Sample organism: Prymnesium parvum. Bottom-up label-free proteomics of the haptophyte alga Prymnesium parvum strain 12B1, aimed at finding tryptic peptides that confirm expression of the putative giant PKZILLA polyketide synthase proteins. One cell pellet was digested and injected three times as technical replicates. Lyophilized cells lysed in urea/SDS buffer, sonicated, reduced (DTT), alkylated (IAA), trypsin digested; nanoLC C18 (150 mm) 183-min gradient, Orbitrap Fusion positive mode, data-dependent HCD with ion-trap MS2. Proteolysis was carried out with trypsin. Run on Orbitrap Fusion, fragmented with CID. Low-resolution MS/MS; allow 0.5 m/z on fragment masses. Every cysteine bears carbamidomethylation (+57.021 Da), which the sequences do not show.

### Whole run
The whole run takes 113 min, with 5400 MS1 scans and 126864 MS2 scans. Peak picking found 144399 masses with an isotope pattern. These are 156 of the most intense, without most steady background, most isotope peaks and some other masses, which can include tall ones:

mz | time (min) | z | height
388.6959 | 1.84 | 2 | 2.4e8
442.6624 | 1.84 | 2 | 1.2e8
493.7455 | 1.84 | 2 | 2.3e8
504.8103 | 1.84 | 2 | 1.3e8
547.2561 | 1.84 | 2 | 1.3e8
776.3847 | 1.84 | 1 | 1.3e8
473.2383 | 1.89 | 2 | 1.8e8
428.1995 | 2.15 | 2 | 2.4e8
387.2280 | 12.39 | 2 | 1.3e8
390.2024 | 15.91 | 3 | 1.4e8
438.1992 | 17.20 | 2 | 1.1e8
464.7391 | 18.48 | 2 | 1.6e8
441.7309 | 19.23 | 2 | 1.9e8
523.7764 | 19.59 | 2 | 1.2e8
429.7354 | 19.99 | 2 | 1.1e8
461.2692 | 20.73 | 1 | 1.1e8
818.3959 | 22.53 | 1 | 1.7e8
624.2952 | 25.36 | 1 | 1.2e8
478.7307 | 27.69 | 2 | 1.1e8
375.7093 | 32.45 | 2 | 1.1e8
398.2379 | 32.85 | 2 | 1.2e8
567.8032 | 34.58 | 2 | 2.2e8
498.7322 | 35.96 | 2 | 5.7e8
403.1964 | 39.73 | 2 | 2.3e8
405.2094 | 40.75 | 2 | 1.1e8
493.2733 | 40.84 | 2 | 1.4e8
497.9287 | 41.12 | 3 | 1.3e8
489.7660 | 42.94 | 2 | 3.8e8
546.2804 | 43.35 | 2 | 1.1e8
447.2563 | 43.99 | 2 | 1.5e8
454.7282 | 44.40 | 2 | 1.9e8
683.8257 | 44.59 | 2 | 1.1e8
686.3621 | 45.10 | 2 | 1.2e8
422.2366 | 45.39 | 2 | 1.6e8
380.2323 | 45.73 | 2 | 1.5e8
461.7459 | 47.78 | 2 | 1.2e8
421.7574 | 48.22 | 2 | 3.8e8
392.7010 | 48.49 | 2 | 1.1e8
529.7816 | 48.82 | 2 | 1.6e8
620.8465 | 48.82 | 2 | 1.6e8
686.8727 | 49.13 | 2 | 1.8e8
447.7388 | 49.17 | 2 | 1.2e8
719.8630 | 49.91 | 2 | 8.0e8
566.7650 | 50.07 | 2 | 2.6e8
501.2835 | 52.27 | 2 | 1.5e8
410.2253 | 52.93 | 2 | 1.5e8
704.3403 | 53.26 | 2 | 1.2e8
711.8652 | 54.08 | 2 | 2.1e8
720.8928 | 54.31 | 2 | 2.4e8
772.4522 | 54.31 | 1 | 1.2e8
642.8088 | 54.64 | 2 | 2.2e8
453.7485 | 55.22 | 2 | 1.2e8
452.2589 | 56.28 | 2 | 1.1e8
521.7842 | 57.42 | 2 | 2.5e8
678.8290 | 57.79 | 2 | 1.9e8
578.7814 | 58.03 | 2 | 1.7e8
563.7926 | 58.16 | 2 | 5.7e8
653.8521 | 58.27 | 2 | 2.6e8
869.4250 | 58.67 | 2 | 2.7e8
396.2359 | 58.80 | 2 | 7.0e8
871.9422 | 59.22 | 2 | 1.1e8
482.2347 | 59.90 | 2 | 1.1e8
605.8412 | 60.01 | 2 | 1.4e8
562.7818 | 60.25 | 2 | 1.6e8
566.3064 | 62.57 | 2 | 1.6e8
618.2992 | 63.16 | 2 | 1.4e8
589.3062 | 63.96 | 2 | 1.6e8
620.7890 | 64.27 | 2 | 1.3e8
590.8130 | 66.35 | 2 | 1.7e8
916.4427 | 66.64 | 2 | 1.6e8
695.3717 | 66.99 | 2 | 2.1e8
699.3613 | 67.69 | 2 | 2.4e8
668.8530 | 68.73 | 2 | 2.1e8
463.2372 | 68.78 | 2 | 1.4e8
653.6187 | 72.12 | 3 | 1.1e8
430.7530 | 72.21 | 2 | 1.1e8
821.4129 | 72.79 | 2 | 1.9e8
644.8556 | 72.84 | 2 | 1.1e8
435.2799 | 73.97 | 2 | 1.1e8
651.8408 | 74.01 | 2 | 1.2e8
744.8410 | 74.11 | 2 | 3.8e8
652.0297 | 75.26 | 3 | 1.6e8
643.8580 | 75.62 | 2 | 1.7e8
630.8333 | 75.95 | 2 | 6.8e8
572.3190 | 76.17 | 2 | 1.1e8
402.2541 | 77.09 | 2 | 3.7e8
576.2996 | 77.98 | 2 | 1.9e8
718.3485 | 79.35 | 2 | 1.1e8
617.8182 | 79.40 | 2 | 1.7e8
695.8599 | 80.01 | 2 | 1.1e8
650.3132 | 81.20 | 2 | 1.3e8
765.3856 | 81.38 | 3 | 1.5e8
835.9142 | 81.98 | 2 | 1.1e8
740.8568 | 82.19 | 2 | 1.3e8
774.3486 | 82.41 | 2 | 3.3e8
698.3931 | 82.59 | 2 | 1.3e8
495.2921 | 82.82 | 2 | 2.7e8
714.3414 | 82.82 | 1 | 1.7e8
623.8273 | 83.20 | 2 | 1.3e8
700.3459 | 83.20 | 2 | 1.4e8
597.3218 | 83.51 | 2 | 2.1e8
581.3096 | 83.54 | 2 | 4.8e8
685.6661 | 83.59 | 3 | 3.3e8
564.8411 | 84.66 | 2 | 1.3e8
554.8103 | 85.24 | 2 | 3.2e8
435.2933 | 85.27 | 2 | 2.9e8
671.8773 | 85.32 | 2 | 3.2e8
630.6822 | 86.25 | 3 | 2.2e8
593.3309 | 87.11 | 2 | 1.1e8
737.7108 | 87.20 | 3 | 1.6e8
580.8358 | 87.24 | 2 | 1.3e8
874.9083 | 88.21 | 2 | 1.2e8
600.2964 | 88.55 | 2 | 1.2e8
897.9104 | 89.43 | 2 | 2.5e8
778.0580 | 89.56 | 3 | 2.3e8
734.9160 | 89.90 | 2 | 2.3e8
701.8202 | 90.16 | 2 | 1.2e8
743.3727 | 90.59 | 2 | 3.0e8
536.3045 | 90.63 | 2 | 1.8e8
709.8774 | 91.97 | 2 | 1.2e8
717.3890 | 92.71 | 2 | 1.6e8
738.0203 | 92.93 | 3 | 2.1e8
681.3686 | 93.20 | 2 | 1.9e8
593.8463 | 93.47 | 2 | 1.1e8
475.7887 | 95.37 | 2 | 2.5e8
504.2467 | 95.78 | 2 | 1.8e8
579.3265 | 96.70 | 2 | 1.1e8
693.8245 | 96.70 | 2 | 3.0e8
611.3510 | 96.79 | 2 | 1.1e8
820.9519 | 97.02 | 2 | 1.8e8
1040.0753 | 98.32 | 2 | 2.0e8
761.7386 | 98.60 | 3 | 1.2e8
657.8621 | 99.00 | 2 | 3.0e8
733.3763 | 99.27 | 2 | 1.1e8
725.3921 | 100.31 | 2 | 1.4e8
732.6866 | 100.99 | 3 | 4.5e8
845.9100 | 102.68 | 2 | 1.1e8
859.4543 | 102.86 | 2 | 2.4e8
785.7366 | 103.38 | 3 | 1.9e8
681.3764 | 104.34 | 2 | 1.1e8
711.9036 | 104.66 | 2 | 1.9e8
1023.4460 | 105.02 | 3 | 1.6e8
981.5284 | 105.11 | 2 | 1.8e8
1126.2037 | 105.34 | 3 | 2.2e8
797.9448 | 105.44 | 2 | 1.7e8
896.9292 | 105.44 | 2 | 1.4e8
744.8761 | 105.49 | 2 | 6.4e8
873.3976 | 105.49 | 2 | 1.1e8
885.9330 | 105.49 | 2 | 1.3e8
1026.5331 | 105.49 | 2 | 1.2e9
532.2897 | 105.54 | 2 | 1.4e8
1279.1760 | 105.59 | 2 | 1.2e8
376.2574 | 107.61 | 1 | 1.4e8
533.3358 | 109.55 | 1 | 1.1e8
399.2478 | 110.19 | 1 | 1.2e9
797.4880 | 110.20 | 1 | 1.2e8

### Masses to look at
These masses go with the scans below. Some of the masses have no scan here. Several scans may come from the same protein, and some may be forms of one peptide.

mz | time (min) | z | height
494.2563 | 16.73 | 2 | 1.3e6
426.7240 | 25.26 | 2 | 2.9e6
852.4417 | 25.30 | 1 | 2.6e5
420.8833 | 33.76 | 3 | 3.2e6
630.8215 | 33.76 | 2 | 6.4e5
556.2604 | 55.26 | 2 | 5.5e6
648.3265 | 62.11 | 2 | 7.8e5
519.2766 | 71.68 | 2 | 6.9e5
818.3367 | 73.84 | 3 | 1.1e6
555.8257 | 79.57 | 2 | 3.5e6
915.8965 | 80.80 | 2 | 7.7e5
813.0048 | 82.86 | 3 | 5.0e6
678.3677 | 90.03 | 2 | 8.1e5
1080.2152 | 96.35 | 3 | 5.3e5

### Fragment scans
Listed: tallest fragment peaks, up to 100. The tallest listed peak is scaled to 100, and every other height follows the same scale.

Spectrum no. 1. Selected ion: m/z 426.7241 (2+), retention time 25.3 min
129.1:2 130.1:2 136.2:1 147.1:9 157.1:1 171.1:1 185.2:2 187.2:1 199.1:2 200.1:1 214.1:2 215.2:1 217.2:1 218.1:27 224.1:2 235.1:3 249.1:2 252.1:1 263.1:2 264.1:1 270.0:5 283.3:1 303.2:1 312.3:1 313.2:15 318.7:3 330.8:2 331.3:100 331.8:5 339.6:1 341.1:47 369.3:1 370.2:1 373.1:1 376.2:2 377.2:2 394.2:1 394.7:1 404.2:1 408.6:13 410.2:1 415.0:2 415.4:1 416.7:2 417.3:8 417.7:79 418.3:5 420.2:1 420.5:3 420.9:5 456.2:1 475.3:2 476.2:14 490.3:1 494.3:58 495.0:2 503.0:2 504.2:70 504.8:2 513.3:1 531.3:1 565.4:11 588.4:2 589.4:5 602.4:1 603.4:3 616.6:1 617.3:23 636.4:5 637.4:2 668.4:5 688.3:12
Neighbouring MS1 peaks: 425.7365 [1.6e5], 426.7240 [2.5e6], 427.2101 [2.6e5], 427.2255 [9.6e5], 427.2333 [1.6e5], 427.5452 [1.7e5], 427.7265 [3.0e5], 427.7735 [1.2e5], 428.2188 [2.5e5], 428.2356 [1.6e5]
Top hit: ESAAYLAK [99%]
Identified fragments: y1 147.1, y2 218.1, y3 331.3, y4 494.3, y5 565.4, y6 636.4, y6^2 318.7, y3-H2O 313.2, b3-H2O 270.0, b4-H2O 341.1, b5-H2O 504.2, b6-H2O 617.3, b7-H2O 688.3, p-H2O^2 417.7, y6+i 637.4

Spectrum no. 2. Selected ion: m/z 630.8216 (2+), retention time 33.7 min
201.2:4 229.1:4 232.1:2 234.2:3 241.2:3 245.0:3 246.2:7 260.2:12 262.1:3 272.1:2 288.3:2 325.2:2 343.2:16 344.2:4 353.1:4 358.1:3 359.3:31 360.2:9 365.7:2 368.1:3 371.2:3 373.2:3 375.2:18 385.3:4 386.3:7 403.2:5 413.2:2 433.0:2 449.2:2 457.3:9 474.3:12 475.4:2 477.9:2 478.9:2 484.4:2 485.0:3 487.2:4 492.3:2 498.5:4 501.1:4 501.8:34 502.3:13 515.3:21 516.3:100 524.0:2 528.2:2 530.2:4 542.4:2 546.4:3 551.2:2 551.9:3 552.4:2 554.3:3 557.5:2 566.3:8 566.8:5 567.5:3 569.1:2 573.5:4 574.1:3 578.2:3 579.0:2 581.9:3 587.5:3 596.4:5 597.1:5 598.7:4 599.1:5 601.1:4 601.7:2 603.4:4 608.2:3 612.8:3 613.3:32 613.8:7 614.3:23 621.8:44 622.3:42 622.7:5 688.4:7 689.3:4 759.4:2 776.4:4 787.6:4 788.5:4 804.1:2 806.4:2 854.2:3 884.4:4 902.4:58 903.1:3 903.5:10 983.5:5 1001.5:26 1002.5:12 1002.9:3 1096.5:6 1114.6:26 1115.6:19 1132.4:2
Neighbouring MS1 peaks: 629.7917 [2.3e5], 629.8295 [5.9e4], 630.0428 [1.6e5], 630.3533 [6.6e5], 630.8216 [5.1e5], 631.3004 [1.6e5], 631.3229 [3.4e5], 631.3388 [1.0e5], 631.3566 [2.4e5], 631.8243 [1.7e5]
Top hit: EESRGEVDVLK [99%]
Identified fragments: y2 260.2, y3 359.3, y4 474.3, y5 573.5, y9^2 501.8, b4 502.3, b6 688.4, b8 902.4, b9 1001.5, b10 1114.6, y4-NH3 457.3, b2-H2O 241.2, b4-H2O 484.4, b8-H2O 884.4, b9-H2O 983.5, b10-H2O 1096.5, p-H2O^2 621.8, y3+i 360.2, y4+i 475.4, b10+i 1115.6

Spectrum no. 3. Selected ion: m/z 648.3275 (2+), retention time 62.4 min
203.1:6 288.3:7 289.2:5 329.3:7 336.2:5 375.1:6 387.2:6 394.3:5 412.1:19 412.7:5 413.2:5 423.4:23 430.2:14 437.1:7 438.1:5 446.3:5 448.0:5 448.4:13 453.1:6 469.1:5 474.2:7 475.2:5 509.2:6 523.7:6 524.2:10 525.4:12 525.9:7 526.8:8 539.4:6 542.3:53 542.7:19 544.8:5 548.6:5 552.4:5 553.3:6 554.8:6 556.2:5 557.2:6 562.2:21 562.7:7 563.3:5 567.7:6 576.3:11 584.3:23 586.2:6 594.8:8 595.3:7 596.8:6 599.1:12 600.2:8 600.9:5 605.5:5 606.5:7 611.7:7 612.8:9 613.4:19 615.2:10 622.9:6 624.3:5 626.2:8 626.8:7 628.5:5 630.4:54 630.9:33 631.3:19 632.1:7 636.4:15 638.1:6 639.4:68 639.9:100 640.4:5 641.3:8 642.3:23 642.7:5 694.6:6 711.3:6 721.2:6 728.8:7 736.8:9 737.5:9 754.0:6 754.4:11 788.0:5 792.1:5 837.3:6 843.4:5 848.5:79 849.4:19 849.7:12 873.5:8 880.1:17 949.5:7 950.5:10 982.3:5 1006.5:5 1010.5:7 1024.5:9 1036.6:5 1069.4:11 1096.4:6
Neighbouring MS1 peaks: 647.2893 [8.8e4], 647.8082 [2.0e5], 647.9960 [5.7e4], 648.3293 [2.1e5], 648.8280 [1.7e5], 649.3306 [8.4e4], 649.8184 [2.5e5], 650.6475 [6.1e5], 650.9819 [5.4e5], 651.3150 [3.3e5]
Top hit: unassigned

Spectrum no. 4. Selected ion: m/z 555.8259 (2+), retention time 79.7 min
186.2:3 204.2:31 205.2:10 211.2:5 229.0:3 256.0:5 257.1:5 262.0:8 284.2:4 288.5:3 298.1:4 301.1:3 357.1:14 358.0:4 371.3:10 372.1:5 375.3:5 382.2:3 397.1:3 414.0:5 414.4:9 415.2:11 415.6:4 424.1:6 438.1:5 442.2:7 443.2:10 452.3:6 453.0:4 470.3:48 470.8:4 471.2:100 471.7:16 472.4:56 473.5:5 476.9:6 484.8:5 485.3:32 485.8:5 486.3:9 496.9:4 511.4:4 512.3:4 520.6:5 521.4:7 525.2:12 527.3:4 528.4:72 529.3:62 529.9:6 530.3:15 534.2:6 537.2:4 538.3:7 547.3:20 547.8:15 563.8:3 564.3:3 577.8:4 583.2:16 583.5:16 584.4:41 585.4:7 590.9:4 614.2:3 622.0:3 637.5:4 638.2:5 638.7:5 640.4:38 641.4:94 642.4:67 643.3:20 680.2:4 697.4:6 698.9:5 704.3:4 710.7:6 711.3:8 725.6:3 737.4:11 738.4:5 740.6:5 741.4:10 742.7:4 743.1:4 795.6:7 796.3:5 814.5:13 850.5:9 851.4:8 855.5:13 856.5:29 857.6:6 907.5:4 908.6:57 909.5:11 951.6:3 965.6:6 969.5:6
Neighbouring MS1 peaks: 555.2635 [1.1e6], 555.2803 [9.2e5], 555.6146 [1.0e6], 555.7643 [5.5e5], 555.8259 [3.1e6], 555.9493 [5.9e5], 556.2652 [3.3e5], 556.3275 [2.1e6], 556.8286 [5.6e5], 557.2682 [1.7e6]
Top hit: AAIDVIGGPLGK [99%]
Identified fragments: y2 204.2, y4 414.4, y5 471.2, y6 528.4, y7 641.4, y9 855.5, y10^2 485.3, b4 371.3, b5 470.3, b7 640.4, b8 697.4, b10 907.5, y2-H2O 186.2, y10-NH3 951.6, b5-H2O 452.3, p-NH3^2 547.8

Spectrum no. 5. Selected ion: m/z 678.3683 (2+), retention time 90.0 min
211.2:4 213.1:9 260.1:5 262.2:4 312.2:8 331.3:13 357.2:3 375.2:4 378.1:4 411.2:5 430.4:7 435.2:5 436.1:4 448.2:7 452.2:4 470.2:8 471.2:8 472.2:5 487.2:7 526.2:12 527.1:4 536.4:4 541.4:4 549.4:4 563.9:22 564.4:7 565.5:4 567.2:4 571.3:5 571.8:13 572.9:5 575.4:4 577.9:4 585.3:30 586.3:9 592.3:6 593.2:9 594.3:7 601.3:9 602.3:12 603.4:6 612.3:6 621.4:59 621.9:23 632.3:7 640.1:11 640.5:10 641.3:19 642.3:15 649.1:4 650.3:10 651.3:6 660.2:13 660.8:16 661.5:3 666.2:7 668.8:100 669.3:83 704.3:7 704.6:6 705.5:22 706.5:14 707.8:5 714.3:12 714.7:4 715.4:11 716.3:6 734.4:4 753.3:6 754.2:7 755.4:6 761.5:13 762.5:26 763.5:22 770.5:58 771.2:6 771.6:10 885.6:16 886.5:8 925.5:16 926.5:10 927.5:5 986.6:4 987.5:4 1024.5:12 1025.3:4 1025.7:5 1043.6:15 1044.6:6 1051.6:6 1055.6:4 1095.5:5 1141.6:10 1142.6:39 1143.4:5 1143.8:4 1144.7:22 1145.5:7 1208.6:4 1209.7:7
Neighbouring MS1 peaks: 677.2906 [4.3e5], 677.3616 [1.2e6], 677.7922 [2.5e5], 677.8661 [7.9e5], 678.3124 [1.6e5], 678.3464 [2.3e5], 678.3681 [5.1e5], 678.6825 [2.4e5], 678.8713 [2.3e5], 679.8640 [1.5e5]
Top hit: LPTGTDPWGVALK selected as M+1 [99%]
Identified fragments: y3 331.3, y4 430.4, y7 770.5, y8 885.6, y9 986.6, y10 1043.6, y11 1144.7, y12^2 621.4, b2 211.2, b3 312.2, b5 470.2, b6 585.3, b9 925.5, b10 1024.5, b11 1095.5, b12 1208.6, b5-H2O 452.2, b6-H2O 567.2, p-H2O^2 668.8, b6+i 586.3, y8+i 886.5, b9+i 926.5, b10+i 1025.3, y10+i 1044.6, y11+i 1145.5

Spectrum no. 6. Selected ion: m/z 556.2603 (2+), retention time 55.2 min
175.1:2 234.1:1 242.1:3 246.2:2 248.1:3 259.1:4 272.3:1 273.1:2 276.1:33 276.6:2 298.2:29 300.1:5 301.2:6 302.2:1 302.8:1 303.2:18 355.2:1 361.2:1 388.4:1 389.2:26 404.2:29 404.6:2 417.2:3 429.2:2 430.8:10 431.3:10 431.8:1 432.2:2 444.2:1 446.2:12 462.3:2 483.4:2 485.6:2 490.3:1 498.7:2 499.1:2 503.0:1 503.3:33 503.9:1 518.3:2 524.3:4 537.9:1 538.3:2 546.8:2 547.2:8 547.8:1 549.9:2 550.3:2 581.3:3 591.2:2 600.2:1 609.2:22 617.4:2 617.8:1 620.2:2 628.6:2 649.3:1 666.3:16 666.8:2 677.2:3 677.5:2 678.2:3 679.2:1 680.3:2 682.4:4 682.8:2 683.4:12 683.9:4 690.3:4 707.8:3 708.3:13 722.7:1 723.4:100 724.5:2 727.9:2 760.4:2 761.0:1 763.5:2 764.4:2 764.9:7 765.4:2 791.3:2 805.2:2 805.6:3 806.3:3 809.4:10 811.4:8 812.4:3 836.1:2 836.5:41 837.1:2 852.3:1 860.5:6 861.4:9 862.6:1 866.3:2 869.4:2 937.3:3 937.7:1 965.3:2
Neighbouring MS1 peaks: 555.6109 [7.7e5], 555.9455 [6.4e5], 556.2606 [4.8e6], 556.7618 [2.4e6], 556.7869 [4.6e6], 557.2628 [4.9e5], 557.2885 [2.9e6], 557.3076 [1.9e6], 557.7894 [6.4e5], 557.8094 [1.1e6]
Top hit: DCIGYVTGAR [99%]
Identified fragments: y1 175.1, y3 303.2, y4 404.2, y5 503.3, y6 666.3, y7 723.4, y8 836.5, b2 276.1, b3 389.2, b4 446.2, b5 609.2, b6 708.3, b7 809.4, b9 937.3, b2-NH3 259.1, b6-H2O 690.3, a2 248.1, a5 581.3, p-H2O^2 547.2, y7+i 724.5

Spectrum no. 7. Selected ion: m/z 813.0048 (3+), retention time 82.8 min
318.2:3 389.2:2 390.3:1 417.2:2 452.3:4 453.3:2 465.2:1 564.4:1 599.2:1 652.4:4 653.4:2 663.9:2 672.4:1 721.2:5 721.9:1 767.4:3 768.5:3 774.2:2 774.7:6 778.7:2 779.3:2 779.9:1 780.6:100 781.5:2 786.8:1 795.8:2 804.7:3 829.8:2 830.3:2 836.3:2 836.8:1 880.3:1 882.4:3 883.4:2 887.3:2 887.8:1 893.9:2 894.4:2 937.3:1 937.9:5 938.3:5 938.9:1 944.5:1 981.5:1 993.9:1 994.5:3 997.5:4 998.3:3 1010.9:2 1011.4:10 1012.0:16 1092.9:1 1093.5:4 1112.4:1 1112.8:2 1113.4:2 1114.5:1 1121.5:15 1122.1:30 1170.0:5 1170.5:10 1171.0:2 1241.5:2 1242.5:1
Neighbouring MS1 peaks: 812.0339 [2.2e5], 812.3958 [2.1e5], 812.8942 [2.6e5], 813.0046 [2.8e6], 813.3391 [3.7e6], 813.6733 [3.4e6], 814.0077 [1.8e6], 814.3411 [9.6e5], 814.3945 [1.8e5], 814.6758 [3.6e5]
Top hit: VPGYFTDRMEEDDDDAEFGTK [99%]
Identified fragments: y4 452.3, y6 652.4, y7 767.4, y8 882.4, y9 997.5, y11 1241.5, y16^2 937.9, y17^2 1011.4, y20^2 1170.0, y6+i 653.4, y11+i 1242.5

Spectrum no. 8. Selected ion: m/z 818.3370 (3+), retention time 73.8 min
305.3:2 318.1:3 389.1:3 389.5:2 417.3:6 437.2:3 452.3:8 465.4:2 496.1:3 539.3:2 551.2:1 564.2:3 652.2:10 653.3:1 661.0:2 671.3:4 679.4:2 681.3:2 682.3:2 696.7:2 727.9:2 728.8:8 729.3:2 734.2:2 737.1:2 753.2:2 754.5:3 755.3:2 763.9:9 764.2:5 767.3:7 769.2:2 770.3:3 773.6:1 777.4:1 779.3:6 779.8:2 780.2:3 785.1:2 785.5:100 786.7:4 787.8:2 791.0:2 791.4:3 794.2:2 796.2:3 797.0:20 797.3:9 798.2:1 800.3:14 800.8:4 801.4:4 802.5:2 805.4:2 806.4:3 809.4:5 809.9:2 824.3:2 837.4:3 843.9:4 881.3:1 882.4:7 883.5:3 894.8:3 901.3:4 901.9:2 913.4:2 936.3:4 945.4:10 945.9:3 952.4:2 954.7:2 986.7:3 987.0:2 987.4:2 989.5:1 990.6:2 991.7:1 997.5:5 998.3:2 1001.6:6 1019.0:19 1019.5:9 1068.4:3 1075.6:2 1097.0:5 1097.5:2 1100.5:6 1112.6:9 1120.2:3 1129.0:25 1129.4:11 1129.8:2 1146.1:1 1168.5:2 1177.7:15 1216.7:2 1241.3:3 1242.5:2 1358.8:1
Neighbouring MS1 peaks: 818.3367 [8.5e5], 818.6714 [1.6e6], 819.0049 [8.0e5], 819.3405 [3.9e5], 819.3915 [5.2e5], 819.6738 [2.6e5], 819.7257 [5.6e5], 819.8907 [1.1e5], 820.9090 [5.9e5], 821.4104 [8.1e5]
Compared with scan 7, the neutral mass is about 16.00 Da heavier. The peaks in common include scan 7's y4, y6, y7, y8 and y9. Moved by the same mass, divided by the ion's charge: that scan's y16^2 to 945.4, y17^2 to 1019.0, y20^2 to 1177.7.
Top hit: VPGYFTDRM[Oxidation]EEDDDDAEFGTK [99%]
Identified fragments: y4 452.3, y6 652.2, y7 767.3, y8 882.4, y9 997.5, y10 1112.6, y14^2 837.4, y16^2 945.4, y17^2 1019.0, y18^2 1100.5, y19^2 1129.0, y20^2 1177.7, y20^3 785.5, b4 417.3, b11^2 671.3, b12^2 728.8, b14^2 843.9, b17^2 1001.6, y6+i 653.3, y8+i 883.5, y9+i 998.3

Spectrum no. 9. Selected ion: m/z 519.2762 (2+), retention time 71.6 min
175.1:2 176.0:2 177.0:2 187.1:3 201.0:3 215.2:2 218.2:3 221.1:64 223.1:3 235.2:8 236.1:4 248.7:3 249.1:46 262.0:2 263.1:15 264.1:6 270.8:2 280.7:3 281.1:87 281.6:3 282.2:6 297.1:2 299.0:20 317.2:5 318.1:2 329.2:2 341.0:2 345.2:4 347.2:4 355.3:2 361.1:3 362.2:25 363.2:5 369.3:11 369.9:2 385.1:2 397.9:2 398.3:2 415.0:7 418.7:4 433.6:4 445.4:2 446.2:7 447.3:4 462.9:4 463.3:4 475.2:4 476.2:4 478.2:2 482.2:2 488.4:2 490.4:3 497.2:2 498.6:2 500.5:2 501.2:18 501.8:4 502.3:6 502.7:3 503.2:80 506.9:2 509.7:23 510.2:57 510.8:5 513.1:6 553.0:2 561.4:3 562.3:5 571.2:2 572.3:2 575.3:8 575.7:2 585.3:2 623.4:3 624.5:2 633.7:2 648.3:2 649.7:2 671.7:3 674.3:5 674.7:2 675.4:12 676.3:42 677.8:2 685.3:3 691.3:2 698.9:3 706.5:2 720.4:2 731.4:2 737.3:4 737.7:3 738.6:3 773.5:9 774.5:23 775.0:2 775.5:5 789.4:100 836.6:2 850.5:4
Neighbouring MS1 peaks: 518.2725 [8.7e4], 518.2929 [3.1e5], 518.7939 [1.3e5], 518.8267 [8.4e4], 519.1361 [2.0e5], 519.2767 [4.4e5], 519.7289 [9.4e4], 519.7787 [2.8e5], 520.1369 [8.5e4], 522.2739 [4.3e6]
Top hit: TFLTEVEAK [99%]
Identified fragments: y2 218.2, y3 347.2, y5 575.3, y6 676.3, y7 789.4, b2 249.1, b3 362.2, b4 463.3, b6 691.3, a2 221.1, p-H2O^2 510.2, b3+i 363.2

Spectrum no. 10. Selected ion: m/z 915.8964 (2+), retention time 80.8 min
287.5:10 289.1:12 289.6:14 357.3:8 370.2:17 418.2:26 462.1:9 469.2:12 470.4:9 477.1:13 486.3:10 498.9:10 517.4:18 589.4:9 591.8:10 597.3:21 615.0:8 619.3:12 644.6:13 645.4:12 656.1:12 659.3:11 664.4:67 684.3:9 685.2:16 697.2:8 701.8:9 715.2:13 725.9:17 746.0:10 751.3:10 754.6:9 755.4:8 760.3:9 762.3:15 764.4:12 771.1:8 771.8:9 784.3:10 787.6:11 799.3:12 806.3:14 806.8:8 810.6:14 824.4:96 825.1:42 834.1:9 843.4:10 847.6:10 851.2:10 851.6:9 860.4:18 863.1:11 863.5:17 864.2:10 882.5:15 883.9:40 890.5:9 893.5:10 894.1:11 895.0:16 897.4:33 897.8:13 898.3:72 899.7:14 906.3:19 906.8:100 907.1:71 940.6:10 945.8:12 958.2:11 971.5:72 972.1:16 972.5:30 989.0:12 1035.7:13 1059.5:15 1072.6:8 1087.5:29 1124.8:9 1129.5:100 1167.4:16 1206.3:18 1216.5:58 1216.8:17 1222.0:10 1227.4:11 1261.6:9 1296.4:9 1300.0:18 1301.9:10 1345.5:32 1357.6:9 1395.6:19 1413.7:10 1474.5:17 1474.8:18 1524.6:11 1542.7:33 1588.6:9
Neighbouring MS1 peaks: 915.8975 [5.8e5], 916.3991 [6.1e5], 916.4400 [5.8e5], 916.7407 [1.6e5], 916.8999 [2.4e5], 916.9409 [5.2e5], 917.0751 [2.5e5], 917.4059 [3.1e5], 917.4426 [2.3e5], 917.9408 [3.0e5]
Top hit: QVEEESGTFCFVEGGR [99%]
Identified fragments: y3 289.1, y4 418.2, y5 517.4, y6 664.4, y7 824.4, y8 971.5, y9 1072.6, y10 1129.5, y11 1216.5, y12 1345.5, y13 1474.8, b3 357.3, b8 860.4, b12 1413.7, b13 1542.7, y7-H2O 806.3, b4-NH3 469.2, b5-H2O 597.3, b6-H2O 684.3, b6-NH3 685.2, b8-NH3 843.4, b12-H2O 1395.6, b4 or y8^2 486.3, p-H2O^2 906.8

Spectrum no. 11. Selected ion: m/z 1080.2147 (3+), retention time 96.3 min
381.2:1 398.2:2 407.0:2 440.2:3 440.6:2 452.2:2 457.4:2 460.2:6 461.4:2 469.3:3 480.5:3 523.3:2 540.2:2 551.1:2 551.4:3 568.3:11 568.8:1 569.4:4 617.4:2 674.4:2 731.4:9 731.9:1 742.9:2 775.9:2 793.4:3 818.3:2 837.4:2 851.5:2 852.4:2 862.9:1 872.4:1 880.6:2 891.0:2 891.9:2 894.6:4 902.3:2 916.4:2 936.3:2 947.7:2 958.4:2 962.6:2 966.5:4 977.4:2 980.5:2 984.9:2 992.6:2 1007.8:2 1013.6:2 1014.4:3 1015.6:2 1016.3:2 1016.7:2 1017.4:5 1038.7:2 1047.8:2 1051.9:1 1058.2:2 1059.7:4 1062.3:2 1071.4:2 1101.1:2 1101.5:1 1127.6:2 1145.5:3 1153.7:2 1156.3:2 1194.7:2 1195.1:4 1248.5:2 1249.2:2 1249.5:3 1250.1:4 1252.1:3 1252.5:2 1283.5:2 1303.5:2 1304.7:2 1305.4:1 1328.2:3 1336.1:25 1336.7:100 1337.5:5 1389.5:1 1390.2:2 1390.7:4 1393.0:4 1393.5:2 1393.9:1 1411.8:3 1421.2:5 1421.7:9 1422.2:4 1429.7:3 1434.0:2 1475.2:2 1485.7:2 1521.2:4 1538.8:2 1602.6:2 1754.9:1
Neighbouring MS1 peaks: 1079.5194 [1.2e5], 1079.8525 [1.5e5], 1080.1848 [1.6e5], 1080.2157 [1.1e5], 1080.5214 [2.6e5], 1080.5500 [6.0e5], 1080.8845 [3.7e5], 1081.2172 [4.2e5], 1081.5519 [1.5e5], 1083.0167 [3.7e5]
Top hit: VVAQGLPADSTPLSAVM[Oxidation]TPRPDTMLPTDSVR [85%]; else VVAQGLPADSTPLSAVMTPRPDTM[Oxidation]LPTDSVR [5%]
Same sequence; the site is what is uncertain.
Identified fragments for the leading candidate: y6 674.4, y13^2 742.9, y14^2 793.4, y22^2 1194.7, y23^2 1252.1, y25^2 1336.1, y26^2 1393.0, y27^2 1421.2, b6 568.3, b9 851.5, b13 1249.5, b14 1336.7, b6-NH3 551.4, b15-NH3 1390.7, b9+i 852.4, b14+i 1337.5

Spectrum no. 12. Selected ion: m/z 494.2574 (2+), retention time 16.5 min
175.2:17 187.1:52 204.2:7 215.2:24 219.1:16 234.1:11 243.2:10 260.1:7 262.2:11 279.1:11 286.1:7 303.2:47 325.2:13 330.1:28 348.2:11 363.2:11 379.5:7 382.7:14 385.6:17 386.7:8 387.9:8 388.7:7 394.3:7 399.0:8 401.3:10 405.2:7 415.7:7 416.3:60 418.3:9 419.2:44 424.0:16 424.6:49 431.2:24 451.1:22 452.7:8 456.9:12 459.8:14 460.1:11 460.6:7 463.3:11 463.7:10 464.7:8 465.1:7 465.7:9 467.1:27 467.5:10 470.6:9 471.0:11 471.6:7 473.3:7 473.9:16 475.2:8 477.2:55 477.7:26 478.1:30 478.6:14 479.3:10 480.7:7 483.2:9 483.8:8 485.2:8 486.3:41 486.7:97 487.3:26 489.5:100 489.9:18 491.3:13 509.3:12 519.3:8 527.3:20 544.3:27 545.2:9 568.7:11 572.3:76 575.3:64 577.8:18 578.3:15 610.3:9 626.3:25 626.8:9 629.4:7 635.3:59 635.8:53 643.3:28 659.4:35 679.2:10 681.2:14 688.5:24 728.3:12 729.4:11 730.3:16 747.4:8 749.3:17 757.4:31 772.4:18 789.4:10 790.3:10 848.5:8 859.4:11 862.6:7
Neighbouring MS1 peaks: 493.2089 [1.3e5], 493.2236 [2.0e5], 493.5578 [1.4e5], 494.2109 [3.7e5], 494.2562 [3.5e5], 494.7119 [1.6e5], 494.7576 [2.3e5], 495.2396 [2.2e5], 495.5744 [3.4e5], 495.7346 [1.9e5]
Top hit: no confident match

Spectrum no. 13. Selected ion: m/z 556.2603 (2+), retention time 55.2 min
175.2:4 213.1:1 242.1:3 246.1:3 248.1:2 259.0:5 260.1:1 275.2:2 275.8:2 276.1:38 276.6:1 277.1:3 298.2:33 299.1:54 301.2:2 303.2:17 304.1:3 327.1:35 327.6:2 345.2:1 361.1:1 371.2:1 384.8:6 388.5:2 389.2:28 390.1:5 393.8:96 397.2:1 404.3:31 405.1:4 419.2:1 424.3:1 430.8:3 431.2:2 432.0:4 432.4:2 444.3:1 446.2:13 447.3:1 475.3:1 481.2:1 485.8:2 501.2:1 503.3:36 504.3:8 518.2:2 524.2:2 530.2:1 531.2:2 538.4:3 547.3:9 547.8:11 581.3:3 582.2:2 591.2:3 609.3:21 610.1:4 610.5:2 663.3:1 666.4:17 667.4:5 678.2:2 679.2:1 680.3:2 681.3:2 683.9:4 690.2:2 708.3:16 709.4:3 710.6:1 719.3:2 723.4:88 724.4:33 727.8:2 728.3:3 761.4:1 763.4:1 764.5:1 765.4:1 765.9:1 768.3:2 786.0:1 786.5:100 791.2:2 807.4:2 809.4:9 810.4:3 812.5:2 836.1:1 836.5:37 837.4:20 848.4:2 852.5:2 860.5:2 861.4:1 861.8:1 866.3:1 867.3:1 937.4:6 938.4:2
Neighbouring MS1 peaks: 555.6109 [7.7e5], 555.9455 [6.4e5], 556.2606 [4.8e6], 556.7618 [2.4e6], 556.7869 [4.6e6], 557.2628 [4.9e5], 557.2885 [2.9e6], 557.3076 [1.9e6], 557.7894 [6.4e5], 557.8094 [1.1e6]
The same precursor as scan 6 and at about the same time. Recurring here: that scan's b9, y1, y3, y4, y5, y6, y7 and y8.
Top hit: DCIGYVTGAR [99%]
Identified fragments: y1 175.2, y2 246.1, y3 303.2, y4 404.3, y5 503.3, y6 666.4, y7 723.4, y8 836.5, b2 276.1, b3 389.2, b4 446.2, b5 609.3, b6 708.3, b7 809.4, b9 937.4, b5-H2O 591.2, a2 248.1, a5 581.3, p-H2O^2 547.3, b3+i 390.1, y4+i 405.1, b4+i 447.3, y5+i 504.3, b5+i 610.1, y6+i 667.4, b6+i 709.4, y7+i 724.4, b7+i 810.4, y8+i 837.4, b9+i 938.4

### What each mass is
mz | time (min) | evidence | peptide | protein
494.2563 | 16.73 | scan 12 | unknown | -
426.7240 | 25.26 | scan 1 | ESAAYLAK | ADP,ATP carrier protein (A0AB34IVR6)
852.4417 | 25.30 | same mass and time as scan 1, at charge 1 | ESAAYLAK | ADP,ATP carrier protein (A0AB34IVR6)
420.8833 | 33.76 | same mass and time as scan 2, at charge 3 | EESRGEVDVLK | K Homology domain-containing protein (A0AB34IT52)
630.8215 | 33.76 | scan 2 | EESRGEVDVLK | K Homology domain-containing protein (A0AB34IT52)
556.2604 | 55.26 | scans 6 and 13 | DCIGYVTGAR | K Homology domain-containing protein (A0AB34IT52)
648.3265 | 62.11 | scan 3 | unknown | -
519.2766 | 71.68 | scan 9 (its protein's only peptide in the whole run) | TFLTEVEAK | Uncharacterized protein (A0AB34IDM3) (rests on one peptide)
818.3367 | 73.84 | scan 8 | VPGYFTDRM[Oxidation]EEDDDDAEFGTK | K Homology domain-containing protein (A0AB34IT52)
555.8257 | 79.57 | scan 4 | AAIDVIGGPLGK | ADP,ATP carrier protein (A0AB34IVR6)
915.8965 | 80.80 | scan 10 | QVEEESGTFCFVEGGR | K Homology domain-containing protein (A0AB34IT52)
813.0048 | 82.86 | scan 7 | VPGYFTDRMEEDDDDAEFGTK | K Homology domain-containing protein (A0AB34IT52)
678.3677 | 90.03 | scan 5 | LPTGTDPWGVALK selected as M+1 | ADP,ATP carrier protein (A0AB34IVR6)
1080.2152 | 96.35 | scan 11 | VVAQGLPADSTPLSAVM[Oxidation]TPRPDTMLPTDSVR (site uncertain) | CBS domain-containing protein (A0AB34IC73)

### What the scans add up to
- Scans 1, 4 and 5: 3 peptides of ADP,ATP carrier protein (AB1Y20_008189, A0AB34IVR6). These scans cover residues 262-274, 326-333 and 486-497 of its 553 residues.
- Scans 2, 6, 7, 8, 10 and 13: 4 peptides of K Homology domain-containing protein (AB1Y20_008701, A0AB34IT52). These scans cover residues 24-34, 185-205, 289-298 and 483-498 of its 641 residues.